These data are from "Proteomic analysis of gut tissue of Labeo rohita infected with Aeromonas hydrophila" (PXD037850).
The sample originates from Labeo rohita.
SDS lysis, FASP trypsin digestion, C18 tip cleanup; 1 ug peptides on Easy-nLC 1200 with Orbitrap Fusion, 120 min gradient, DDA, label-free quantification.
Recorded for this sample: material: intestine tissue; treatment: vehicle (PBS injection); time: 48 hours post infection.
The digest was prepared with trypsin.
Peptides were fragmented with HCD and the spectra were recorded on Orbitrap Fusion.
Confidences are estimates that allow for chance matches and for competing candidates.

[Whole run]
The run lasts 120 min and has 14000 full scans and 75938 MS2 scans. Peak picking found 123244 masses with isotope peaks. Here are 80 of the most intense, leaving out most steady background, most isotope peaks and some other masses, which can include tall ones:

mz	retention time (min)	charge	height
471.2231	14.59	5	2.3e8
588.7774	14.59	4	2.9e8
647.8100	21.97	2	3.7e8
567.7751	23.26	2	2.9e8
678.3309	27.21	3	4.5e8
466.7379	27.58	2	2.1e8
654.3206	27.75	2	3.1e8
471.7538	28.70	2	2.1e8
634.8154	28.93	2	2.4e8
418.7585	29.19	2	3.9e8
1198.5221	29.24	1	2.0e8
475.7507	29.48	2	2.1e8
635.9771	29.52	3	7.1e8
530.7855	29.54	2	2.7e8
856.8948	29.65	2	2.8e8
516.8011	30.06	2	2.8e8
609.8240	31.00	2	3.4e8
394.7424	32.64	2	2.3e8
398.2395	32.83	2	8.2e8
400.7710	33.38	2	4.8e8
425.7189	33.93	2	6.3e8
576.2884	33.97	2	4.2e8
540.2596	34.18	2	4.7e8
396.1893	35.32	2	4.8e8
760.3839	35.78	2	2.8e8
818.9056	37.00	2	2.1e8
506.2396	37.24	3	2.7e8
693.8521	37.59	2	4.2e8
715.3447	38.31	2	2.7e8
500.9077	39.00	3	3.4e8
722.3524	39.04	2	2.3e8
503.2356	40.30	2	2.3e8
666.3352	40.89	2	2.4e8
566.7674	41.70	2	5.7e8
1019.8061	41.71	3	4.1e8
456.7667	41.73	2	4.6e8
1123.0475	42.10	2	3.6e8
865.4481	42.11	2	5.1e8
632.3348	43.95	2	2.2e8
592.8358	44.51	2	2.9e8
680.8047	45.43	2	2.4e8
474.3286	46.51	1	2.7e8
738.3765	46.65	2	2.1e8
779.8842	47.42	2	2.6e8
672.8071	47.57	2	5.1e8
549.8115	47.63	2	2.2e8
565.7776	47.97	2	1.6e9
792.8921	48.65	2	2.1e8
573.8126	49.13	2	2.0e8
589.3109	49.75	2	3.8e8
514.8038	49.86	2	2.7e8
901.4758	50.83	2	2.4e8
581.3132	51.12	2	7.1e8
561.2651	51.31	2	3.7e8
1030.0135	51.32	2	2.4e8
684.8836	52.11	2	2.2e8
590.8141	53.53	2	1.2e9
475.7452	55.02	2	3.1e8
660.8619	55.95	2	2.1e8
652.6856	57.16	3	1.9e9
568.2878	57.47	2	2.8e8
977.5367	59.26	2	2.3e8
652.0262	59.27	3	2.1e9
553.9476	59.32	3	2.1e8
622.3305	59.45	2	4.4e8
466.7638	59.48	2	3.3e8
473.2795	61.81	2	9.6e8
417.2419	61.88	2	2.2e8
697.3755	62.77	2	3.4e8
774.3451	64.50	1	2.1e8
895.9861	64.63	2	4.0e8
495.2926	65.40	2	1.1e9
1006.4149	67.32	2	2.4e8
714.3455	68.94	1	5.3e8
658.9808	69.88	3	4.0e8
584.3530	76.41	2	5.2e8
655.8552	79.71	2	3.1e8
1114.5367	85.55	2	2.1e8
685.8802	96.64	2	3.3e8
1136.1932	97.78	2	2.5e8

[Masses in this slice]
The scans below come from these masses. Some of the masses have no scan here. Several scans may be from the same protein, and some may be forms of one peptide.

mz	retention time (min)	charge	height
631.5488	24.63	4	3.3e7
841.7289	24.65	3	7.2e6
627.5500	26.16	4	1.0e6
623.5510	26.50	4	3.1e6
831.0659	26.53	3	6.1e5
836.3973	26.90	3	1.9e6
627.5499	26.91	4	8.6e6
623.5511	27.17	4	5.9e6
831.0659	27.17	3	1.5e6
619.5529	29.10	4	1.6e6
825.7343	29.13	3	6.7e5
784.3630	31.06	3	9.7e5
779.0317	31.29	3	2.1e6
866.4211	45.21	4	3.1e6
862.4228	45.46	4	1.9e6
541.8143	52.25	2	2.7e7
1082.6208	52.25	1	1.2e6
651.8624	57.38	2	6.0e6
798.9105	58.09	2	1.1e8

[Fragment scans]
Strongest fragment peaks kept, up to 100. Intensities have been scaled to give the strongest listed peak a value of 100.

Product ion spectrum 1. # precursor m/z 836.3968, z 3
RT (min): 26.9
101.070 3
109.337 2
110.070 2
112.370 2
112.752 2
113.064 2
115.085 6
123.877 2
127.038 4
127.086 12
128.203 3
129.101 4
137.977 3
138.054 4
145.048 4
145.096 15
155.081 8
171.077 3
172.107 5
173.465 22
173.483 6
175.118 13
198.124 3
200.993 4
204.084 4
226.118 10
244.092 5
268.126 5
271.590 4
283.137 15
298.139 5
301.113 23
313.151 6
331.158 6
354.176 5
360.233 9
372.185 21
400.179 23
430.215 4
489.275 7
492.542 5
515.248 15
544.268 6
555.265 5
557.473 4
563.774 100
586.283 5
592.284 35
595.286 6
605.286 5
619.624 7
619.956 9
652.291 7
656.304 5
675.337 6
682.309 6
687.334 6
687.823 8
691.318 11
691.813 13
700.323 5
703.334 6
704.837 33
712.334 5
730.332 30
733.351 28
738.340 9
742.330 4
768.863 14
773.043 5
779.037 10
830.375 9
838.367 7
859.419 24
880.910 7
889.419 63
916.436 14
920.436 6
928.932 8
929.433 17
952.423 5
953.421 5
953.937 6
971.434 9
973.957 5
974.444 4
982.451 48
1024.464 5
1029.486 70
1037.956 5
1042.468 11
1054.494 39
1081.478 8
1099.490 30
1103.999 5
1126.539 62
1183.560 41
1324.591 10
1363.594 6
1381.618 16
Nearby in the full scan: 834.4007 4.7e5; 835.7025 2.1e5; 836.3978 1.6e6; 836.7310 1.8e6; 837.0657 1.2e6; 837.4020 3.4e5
Leading candidate: no confident match

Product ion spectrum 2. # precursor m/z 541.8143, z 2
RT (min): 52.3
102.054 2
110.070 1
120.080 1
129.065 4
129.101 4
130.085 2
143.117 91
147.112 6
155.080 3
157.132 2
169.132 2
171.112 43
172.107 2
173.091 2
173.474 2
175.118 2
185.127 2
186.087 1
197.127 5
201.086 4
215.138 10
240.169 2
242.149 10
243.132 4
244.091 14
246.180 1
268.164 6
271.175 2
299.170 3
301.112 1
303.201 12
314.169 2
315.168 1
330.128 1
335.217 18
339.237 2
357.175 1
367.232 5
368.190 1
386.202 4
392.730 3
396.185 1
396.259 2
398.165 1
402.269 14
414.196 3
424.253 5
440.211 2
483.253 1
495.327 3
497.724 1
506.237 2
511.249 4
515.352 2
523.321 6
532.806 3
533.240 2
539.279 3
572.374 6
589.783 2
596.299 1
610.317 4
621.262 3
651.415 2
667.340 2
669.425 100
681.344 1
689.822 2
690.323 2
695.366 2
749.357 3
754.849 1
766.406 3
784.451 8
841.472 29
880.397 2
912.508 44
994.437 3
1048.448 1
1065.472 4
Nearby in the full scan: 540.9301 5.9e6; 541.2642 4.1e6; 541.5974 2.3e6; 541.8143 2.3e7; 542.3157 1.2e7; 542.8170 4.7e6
Leading candidate: GLAGDPGIVGVK (99%)
Peaks accounted for: 129.065 int. AG, 129.101 y1-H2O, 130.085 y1-NH3, 143.117 a2, 147.112 y1, 155.080 int. PG, 157.132 int. LA-CO, 171.112 b2, 185.127 int. LA, 242.149 b3, 244.091 int. AGD, 246.180 y2, 268.164 int. PGI, 271.175 a4, 299.170 b4, 303.201 y3, 335.217 y7++, 357.175 int. LAGD, 367.232 int. PGIV, 386.202 a5, 392.730 y8++, 396.185 b5-H2O, 402.269 y4, 414.196 b5, 424.253 int. PGIVG, 483.253 a6, 511.249 b6, 515.352 y5, 523.321 int. PGIVGV, 532.806 prec-H2O++, 572.374 y6, 669.425 y7, 784.451 y8, 841.472 y9, 912.508 y10
Probable co-eluting peptide: LEAEIANMKDEMAR/3 at m/z 540.93, with 175.118 y1, 243.132 b2, 314.169 b3, 506.237 y4, 621.262 y5, 749.357 y6, 880.397 y7, 994.437 y8, 1065.472 y9

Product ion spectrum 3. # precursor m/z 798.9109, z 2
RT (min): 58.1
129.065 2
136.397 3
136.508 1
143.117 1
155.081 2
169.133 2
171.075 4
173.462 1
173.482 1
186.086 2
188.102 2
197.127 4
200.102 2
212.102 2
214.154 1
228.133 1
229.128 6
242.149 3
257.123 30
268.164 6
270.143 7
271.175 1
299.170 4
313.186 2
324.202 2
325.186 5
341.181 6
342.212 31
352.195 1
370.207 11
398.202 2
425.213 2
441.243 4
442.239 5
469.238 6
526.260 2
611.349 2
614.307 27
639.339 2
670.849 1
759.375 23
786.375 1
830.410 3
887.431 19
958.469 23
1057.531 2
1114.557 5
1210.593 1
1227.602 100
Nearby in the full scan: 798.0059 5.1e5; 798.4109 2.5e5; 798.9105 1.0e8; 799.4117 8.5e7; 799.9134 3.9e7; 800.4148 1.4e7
Leading candidate: GAAGIP(+15.99)GVAGAP(+15.99)GFP(+15.99)GPR (70%)
Peaks accounted for: 129.065 b2, 155.081 int. GP, 171.075 int. P(+15.99)G, 200.102 b3, 228.133 int. GVA, 229.128 a4, 242.149 int. AGI, 257.123 b4, 270.143 int. P(+15.99)GV, 299.170 int. VAGA, 313.186 int. AAGI, 341.181 int. GIP(+15.99)G, 342.212 a5, 352.195 b5-H2O, 370.207 b5, 398.202 int. P(+15.99)GVAG, 425.213 y4-NH3, 442.239 y4, 469.238 int. P(+15.99)GVAGA, 611.349 a8, 614.307 y13++, 639.339 b8, 670.849 y14++, 759.375 y7, 830.410 y8, 887.431 y9, 958.469 y10, 1057.531 y11, 1114.557 y12, 1227.602 y13

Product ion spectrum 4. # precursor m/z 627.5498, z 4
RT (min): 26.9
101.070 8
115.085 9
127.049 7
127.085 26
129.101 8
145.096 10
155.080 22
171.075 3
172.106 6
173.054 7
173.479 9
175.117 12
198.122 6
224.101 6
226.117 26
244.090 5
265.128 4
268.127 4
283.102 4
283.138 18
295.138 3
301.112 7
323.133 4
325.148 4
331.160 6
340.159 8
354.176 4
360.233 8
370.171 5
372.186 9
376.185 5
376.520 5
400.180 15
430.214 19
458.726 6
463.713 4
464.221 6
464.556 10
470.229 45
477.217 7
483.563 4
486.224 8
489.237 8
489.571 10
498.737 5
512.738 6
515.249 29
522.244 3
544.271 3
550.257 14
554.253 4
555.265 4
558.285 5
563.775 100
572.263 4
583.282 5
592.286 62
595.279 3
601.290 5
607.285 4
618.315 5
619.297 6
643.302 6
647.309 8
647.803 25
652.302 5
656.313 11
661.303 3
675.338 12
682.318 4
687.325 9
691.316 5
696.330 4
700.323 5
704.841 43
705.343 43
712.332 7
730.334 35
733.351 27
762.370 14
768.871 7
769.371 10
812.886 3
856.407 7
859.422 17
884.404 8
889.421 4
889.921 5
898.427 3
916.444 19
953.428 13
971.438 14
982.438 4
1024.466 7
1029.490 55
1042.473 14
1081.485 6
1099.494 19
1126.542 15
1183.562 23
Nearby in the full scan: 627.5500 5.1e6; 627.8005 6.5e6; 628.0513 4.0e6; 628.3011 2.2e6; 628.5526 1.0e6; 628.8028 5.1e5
Leading candidate: unknown

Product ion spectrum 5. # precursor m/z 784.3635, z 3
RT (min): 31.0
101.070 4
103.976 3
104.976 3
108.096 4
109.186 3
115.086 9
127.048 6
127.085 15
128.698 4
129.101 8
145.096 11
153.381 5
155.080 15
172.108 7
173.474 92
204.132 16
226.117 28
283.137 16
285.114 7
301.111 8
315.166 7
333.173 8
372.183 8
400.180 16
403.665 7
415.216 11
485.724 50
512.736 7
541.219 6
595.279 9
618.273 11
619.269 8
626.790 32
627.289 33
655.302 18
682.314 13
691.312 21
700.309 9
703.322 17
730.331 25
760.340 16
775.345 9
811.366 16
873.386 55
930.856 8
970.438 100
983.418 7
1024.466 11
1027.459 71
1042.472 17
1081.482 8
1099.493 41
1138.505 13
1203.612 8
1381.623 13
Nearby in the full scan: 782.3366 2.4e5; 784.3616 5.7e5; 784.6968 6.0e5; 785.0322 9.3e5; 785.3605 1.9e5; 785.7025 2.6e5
Leading candidate: unknown

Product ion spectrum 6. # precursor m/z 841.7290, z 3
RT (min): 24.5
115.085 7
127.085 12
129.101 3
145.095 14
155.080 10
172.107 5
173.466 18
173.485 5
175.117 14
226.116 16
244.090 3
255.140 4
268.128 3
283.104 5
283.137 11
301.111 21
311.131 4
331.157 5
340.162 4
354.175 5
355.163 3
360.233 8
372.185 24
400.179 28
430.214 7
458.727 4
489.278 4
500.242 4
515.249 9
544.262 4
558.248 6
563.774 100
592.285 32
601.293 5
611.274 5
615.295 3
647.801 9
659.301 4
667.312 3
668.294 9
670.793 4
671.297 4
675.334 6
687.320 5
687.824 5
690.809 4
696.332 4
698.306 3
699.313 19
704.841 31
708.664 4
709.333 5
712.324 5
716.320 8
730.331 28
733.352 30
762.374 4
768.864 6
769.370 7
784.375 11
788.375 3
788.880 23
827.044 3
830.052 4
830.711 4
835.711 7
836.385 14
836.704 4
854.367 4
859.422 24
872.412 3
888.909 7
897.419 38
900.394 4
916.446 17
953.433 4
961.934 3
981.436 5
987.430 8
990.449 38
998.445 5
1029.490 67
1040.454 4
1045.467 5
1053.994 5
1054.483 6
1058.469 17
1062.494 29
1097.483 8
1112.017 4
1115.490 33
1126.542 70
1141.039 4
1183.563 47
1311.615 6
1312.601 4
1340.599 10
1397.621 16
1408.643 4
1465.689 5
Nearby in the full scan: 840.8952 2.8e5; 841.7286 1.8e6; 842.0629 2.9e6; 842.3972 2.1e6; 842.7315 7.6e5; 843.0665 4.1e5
Leading candidate: no reliable match

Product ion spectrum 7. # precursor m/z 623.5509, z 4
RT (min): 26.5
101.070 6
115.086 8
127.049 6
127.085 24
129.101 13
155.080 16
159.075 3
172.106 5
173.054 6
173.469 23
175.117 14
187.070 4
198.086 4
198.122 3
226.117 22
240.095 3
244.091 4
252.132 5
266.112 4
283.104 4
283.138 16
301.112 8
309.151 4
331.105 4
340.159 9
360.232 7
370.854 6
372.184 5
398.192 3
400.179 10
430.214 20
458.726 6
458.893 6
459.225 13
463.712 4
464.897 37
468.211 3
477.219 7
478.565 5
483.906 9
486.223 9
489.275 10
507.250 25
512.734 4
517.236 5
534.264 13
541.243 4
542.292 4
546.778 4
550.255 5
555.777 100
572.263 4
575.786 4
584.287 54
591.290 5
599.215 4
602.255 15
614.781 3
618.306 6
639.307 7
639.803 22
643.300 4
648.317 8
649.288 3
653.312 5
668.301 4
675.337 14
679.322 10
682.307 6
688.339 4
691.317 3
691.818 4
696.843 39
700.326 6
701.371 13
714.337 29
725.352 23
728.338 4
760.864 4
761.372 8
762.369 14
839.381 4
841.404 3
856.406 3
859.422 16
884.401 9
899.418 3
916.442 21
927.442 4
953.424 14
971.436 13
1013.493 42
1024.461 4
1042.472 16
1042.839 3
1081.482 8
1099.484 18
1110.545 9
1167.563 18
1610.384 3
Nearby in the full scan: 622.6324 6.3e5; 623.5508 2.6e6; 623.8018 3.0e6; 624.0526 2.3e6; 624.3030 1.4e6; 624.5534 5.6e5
Leading candidate: GDAGVKGEP(+15.99)GSAGPQGPPGPSGEEGKR (75%)
Peaks accounted for: 101.070 Imm-Q, 127.085 int. GP-CO, 155.080 int. GP, 159.075 int. SA, 172.106 y3-NH3++, 173.054 b2, 175.117 y1, 187.070 int. DA, 198.122 int. PQ-CO, 226.117 int. PQ, 244.091 b3, 252.132 int. GPP, 283.104 b4-H2O, 283.138 int. GPQ, 301.112 b4, 309.151 int. GPPG, 340.159 int. GPQG, 360.232 y3, 370.854 y11+++, 372.184 a5, 400.179 b5, 430.214 y8++, 458.726 y9++, 464.897 y14+++, 477.219 b11-H2O++, 483.906 y15+++, 486.223 b11++, 489.275 y4, 507.250 y10++, 512.734 b12-H2O++, 534.264 int. PQGPPG, 541.243 b13-H2O++, 550.255 b13++, 555.777 y11++, 584.287 y12++, 639.307 y13-H2O++, 639.803 y13-NH3++, 648.317 y13++, 675.337 y6, 682.307 b16-H2O++, 691.317 b16++, 691.818 b16++ 13C, 696.843 y14++, 714.337 b8, 725.352 y15++, 760.864 y16++, 762.369 y7, 841.404 y8-H2O, 856.406 b20-H2O++, 859.422 y8, 884.401 b10, 899.418 y9-NH3, 916.442 y9, 953.424 b11-H2O, 971.436 b11, 1013.493 y10, 1024.461 b12-H2O, 1042.472 b12, 1081.482 b13-H2O, 1099.484 b13, 1110.545 y11, 1167.563 y12

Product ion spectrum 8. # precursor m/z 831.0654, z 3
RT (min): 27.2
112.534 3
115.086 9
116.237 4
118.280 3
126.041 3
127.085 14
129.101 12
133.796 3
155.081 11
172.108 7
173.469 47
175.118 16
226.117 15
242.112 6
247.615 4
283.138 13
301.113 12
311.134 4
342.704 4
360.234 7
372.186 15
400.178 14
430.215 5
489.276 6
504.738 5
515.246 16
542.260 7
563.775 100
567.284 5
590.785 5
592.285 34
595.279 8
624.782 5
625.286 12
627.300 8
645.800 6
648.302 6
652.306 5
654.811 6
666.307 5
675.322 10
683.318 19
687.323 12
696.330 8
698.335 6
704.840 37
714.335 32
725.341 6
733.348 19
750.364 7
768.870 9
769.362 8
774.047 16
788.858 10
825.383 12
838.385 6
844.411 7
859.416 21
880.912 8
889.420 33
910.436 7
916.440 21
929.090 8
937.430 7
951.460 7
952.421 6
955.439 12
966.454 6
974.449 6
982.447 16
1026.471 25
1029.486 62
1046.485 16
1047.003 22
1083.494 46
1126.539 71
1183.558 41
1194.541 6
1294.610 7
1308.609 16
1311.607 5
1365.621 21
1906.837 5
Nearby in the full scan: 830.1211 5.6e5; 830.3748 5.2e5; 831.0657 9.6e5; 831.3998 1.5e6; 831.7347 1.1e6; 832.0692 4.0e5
Leading candidate: GDAGVKGEPGSAGPQGPP(+15.99)GPSGEEGKR (90%)
Peaks accounted for: 127.085 int. PG-CO, 155.081 int. PG, 172.108 y3-NH3++, 175.118 y1, 226.117 int. PQ, 242.112 int. PGS, 283.138 int. GPQ, 301.113 b4, 360.234 y3, 372.186 a5, 400.178 b5, 430.215 y8++, 489.276 y4, 504.738 b12-H2O++, 515.246 y10++, 542.260 b13++, 563.775 y11++, 567.284 b7-H2O, 590.785 b14++, 592.285 y12++, 645.800 b15-H2O++, 654.811 b15++, 683.318 b16++, 696.330 b8-H2O, 704.840 y14++, 714.335 b8, 733.348 y15++, 768.870 y16++, 825.383 prec-NH3+++, 859.416 y8, 880.912 y19-NH3++, 889.420 y19++, 916.440 y9, 937.430 b22++, 955.439 b11, 982.447 y21++, 1026.471 b12, 1029.486 y10, 1046.485 y22++, 1083.494 b13, 1126.539 y11, 1183.558 y12, 1294.610 y13-NH3, 1308.609 b15, 1311.607 y13, 1365.621 b16

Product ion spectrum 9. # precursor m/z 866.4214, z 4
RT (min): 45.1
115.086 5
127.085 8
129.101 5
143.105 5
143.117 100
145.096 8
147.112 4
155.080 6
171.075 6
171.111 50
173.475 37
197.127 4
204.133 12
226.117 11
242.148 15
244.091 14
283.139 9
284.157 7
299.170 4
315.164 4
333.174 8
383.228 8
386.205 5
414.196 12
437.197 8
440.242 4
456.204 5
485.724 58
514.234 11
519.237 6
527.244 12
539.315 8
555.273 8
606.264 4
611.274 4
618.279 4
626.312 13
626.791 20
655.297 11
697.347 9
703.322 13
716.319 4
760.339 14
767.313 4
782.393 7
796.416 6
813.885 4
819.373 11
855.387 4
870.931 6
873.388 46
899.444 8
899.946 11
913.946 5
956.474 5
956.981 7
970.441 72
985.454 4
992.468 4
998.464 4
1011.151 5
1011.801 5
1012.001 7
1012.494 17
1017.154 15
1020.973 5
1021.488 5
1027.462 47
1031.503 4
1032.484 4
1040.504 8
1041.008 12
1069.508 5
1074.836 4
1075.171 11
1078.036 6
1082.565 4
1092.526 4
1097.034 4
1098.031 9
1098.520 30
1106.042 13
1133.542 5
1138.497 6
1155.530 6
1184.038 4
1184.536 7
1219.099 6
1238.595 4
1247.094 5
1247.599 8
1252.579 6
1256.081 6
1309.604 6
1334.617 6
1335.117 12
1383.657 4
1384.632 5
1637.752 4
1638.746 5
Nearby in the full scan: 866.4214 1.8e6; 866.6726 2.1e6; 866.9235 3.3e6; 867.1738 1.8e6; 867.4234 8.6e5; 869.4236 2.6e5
Leading candidate: none found

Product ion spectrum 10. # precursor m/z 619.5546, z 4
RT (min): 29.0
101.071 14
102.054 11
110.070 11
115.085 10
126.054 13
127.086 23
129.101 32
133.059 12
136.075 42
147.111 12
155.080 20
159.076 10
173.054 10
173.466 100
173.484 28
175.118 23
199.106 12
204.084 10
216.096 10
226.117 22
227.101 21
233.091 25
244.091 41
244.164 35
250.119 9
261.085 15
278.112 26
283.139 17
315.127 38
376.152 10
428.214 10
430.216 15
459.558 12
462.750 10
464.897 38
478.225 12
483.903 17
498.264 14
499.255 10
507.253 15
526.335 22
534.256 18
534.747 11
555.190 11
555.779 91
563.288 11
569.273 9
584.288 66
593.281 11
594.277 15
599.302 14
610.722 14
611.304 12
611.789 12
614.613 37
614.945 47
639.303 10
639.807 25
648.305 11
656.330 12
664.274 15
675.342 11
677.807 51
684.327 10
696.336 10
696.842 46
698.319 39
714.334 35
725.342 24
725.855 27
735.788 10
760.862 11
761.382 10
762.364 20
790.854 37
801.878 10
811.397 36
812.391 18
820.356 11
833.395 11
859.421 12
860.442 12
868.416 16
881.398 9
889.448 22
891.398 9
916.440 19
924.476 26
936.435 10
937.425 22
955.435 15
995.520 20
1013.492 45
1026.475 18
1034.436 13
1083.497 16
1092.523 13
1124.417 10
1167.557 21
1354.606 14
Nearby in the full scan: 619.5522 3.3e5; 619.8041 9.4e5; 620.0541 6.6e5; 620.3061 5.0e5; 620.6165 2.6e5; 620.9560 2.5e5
Relative to scan 8, the neutral mass is about 15.99 Da lighter. Shared peaks include that scan's b8, b11, b12, b13, y1, y8, y8++ and y9. Shifted by that mass, divided by the ion's charge: scan 8's y10 to 1013.492, y10++ to 507.253, y11++ to 555.779, y12 to 1167.557, y12++ to 584.288.
Leading candidate: GDAGVKGEPGSAGPQGPPGPSGEEGKR (99%)
Peaks accounted for: 101.071 Imm-Q, 102.054 Imm-E, 173.054 b2, 175.118 y1, 216.096 a3, 226.117 int. AGP, 244.091 b3, 283.139 int. GPQ, 430.216 y8++, 464.897 y14+++, 478.225 b11++, 483.903 y15+++, 507.253 y10++, 555.779 y11++, 584.288 y12++, 639.303 y13-H2O++, 639.807 y13-NH3++, 675.342 y6, 696.842 y14++, 714.334 b8, 725.342 y15++, 760.862 y16++, 762.364 y7, 811.397 b9, 859.421 y8, 868.416 b10, 916.440 y9, 937.425 b11-H2O, 955.435 b11, 1013.492 y10, 1026.475 b12, 1083.497 b13, 1092.523 y11-H2O, 1167.557 y12

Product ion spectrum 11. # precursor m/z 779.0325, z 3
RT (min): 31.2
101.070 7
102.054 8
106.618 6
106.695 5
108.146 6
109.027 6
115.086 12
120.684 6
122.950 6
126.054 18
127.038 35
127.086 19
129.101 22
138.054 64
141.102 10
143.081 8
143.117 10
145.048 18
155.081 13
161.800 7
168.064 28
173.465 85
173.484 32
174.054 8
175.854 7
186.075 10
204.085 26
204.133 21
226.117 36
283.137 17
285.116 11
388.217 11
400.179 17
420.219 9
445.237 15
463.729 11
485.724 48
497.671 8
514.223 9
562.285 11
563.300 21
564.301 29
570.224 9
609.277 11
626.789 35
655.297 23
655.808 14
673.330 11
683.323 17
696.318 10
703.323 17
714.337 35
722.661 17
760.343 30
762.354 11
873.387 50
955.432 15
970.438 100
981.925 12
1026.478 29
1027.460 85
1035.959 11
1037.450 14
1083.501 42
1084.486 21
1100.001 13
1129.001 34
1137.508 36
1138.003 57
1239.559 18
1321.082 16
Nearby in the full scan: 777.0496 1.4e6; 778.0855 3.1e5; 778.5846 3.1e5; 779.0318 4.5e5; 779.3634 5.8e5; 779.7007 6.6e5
Leading candidate: GDAGVKGEPGSAGPQGPP(+15.99)GPSGEEGK (40%)
Peaks accounted for: 101.070 Imm-Q, 102.054 Imm-E, 129.101 y1-H2O, 204.133 y2, 226.117 int. AGP, 283.137 int. GPQ, 400.179 b5, 485.724 y10++, 626.789 y13++, 655.297 y14++, 683.323 b16++, 696.318 b8-H2O, 703.323 y7, 714.337 b8, 760.343 y8, 873.387 y9, 955.432 b11, 970.438 y10, 1026.478 b12, 1027.460 y11, 1083.501 b13, 1137.508 y12-H2O

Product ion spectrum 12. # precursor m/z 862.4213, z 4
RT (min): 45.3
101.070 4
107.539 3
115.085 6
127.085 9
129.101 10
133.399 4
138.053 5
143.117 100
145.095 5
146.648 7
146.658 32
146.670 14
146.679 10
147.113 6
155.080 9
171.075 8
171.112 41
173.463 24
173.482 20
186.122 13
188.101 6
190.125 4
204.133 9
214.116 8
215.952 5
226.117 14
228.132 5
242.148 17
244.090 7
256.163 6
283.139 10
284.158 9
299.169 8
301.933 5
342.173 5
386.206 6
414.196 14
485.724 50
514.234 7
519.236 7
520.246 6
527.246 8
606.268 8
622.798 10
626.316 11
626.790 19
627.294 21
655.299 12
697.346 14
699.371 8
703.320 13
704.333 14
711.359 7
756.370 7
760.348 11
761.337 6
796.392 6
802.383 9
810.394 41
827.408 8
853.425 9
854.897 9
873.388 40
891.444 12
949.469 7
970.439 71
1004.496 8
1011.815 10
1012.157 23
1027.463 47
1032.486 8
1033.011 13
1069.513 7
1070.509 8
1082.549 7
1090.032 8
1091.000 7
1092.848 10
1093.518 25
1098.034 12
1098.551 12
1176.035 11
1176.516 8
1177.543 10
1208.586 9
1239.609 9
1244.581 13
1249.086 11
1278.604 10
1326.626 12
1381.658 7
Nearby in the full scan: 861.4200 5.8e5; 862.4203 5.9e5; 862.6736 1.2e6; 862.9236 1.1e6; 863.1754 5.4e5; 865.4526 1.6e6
Leading candidate: GLAGDP(+15.99)GIVGVKGDAGVKGEP(+15.99)GSAGP(+15.99)QGPP(+15.99)GPSGEEGK (40%)
Peaks accounted for: 101.070 Imm-Q, 127.085 int. GP-CO, 129.101 y1-H2O, 143.117 a2, 147.113 y1, 155.080 int. GP, 171.075 int. P(+15.99)G, 171.112 b2, 186.122 y2-H2O, 204.133 y2, 228.132 int. AGV, 242.148 b3, 244.090 int. AGD, 256.163 int. VGV, 283.139 int. QGP, 284.158 int. P(+15.99)GI, 299.169 b4, 414.196 b5, 485.724 y10++, 514.234 y11++, 519.236 y5, 527.246 b6, 606.268 y6, 697.346 b8, 703.320 y7, 760.348 y8, 873.388 y9, 970.439 y10, 1011.815 y33+++, 1012.157 y33+++ 13C, 1027.463 y11, 1092.848 y36+++

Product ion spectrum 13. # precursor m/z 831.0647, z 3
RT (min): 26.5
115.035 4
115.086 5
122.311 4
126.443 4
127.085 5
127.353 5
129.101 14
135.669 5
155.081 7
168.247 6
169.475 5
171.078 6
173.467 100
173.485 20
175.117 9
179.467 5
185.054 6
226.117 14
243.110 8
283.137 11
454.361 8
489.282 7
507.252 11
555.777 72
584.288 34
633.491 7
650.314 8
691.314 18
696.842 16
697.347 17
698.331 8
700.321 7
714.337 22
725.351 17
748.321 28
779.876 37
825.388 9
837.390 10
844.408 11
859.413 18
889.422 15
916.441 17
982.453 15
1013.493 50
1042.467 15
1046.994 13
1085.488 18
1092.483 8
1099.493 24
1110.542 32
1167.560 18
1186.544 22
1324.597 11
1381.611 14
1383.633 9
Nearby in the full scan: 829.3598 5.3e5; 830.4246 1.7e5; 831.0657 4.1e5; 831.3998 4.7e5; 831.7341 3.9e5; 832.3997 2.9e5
Leading candidate: GDAGVKGEP(+15.99)GSAGPQGPPGPSGEEGKR (35%)
Peaks accounted for: 127.085 int. GP-CO, 155.081 int. GP, 175.117 y1, 226.117 int. PQ, 283.137 int. GPQ, 489.282 y4, 507.252 y10++, 555.777 y11++, 584.288 y12++, 691.314 b16++, 696.842 y14++, 697.347 y14++ 13C, 714.337 b8, 725.351 y15++, 825.388 prec-NH3+++, 859.413 y8, 889.422 y19++, 916.441 y9, 982.453 y21++, 1013.493 y10, 1042.467 b12, 1099.493 b13, 1110.542 y11, 1167.560 y12, 1324.597 b15, 1381.611 b16

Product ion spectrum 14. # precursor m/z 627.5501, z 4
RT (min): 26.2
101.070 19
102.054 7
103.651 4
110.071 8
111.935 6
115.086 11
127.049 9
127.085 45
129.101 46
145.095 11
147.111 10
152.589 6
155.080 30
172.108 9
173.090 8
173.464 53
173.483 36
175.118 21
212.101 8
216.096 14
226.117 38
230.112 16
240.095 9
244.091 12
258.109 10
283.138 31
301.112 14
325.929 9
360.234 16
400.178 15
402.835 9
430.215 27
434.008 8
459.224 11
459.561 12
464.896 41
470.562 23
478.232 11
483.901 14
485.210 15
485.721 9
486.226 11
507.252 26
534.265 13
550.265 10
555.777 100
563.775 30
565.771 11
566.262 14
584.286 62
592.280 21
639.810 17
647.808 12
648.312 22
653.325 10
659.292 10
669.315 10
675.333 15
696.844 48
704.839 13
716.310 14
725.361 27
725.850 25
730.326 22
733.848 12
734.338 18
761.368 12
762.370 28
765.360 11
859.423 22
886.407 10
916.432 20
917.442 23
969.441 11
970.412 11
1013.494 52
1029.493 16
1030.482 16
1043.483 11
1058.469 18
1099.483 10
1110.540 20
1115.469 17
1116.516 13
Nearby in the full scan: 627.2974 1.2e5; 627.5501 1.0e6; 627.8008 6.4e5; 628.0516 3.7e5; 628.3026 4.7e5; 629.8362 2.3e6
Leading candidate: unknown

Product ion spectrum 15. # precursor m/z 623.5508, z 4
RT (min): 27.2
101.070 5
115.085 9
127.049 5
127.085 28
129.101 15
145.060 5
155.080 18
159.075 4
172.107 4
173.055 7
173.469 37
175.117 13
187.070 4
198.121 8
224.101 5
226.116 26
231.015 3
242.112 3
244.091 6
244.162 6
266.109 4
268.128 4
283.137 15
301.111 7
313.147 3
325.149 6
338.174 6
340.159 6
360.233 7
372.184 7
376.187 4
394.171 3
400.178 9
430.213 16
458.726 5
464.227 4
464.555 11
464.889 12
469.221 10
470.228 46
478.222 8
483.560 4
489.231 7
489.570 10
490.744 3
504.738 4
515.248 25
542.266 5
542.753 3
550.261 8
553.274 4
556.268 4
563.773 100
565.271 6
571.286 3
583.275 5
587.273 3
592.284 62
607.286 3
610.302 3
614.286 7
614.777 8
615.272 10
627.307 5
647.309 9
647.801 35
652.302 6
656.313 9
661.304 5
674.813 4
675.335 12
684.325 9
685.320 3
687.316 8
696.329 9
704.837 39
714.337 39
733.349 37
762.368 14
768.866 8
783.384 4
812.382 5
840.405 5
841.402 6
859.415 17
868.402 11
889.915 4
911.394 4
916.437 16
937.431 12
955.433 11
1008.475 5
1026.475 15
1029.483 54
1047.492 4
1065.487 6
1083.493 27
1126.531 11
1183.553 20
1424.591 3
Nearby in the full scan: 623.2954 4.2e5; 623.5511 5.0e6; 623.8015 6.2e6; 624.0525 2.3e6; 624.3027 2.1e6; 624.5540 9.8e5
The same neutral mass as scan 8, in a different charge state and at about the same time. The peaks in common include that scan's y10++, y11, y11++, y12, y12++, y14++, y15++ and y16++.
Leading candidate: GDAGVKGEPGSAGPQGPP(+15.99)GPSGEEGKR (90%)
Peaks accounted for: 101.070 Imm-Q, 127.085 int. PG-CO, 145.060 a2, 155.080 int. PG, 159.075 int. SA, 172.107 y3-NH3++, 173.055 b2, 175.117 y1, 187.070 int. DA, 198.121 int. PQ-CO, 224.101 int. PGS-H2O, 226.116 int. PQ, 242.112 int. PGS, 244.091 b3, 268.128 int. GPP(+15.99), 283.137 int. GPQ, 301.111 b4, 313.147 int. PGSA, 325.149 int. GPP(+15.99)G, 338.174 y6++, 340.159 int. GPQG, 360.233 y3, 372.184 a5, 376.187 y11+++, 400.178 b5, 430.213 y8++, 458.726 y9++, 469.221 b11-H2O++, 470.228 y14+++, 478.222 b11++, 489.231 y15+++, 489.570 y15+++ 13C, 504.738 b12-H2O++, 515.248 y10++, 550.261 int. PQGPP(+15.99)G, 563.773 y11++, 583.275 y12-H2O++, 592.284 y12++, 647.309 y13-H2O++, 647.801 y13-NH3++, 656.313 y13++, 674.813 b16-NH3++, 675.335 y6, 696.329 b8-H2O, 704.837 y14++, 714.337 b8, 733.349 y15++, 762.368 y7, 768.866 y16++, 812.382 y17++, 841.402 y8-H2O, 859.415 y8, 868.402 b10, 916.437 y9, 937.431 b22++, 955.433 b11, 1008.475 b12-H2O, 1026.475 b12, 1029.483 y10, 1065.487 b13-H2O, 1083.493 b13, 1126.531 y11, 1183.553 y12

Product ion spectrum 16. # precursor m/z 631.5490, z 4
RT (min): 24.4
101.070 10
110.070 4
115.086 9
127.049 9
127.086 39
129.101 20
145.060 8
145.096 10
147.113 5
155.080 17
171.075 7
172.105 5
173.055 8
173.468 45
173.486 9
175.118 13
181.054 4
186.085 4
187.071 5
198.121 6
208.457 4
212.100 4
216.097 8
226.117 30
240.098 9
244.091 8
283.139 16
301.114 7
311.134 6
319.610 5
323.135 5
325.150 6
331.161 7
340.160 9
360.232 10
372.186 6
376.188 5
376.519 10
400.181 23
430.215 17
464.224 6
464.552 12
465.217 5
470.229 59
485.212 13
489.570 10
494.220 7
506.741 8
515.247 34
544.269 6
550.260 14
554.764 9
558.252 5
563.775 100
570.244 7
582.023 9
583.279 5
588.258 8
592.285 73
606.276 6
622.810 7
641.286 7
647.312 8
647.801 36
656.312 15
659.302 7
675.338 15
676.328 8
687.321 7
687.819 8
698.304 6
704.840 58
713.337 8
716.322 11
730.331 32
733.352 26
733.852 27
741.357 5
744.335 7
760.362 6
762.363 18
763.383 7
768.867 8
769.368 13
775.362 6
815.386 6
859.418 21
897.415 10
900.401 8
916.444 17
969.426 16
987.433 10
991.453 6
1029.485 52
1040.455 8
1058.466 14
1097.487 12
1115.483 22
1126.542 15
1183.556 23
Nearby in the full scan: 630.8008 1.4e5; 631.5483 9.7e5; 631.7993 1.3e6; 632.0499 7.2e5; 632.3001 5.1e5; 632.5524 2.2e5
Leading candidate: unassigned

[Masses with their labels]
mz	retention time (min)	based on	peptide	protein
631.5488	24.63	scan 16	unlabelled	-
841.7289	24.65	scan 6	unlabelled	-
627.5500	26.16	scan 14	unlabelled	-
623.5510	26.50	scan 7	GDAGVKGEP(+15.99)GSAGPQGPPGPSGEEGKR (uncertain)	Collagen alpha-2(I) chain (A0ABQ8LQA5), if the peptide is right
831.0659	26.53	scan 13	GDAGVKGEP(+15.99)GSAGPQGPPGPSGEEGKR (only a guess)	Collagen alpha-2(I) chain (A0ABQ8LQA5), if the peptide is right
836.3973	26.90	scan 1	unlabelled	-
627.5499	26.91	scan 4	unlabelled	-
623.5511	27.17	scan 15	GDAGVKGEPGSAGPQGPP(+15.99)GPSGEEGKR	Collagen alpha-2(I) chain (A0ABQ8LQA5)
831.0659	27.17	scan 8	GDAGVKGEPGSAGPQGPP(+15.99)GPSGEEGKR	Collagen alpha-2(I) chain (A0ABQ8LQA5)
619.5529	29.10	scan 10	GDAGVKGEPGSAGPQGPPGPSGEEGKR	Collagen alpha-2(I) chain (A0ABQ8LQA5)
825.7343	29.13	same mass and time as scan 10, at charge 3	GDAGVKGEPGSAGPQGPPGPSGEEGKR	Collagen alpha-2(I) chain (A0ABQ8LQA5)
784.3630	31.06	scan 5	unlabelled	-
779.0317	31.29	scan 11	GDAGVKGEPGSAGPQGPP(+15.99)GPSGEEGK (only a guess)	Collagen alpha-2(I) chain (A0ABQ8LQA5), if the peptide is right
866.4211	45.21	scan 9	unlabelled	-
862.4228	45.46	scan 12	GLAGDP(+15.99)GIVGVKGDAGVKGEP(+15.99)GSAGP(+15.99)QGPP(+15.99)GPSGEEGK (only a guess)	Collagen alpha-2(I) chain (A0ABQ8LQA5), if the peptide is right
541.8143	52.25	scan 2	GLAGDPGIVGVK	Collagen alpha-2(I) chain (A0ABQ8LQA5)
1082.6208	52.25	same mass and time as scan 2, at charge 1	GLAGDPGIVGVK	Collagen alpha-2(I) chain (A0ABQ8LQA5)
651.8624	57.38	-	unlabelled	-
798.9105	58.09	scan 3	GAAGIP(+15.99)GVAGAP(+15.99)GFP(+15.99)GPR (uncertain)	Collagen alpha-2(I) chain (A0ABQ8LQA5), if the peptide is right

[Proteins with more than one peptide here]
- Scans 2, 8, 10 and 15: 2 peptides of Collagen alpha-2(I) chain (H4Q32_006144, A0ABQ8LQA5). These scans cover residues 338-376 of its 1357 residues. Scans 3, 7, 11, 12 and 13 may belong here too.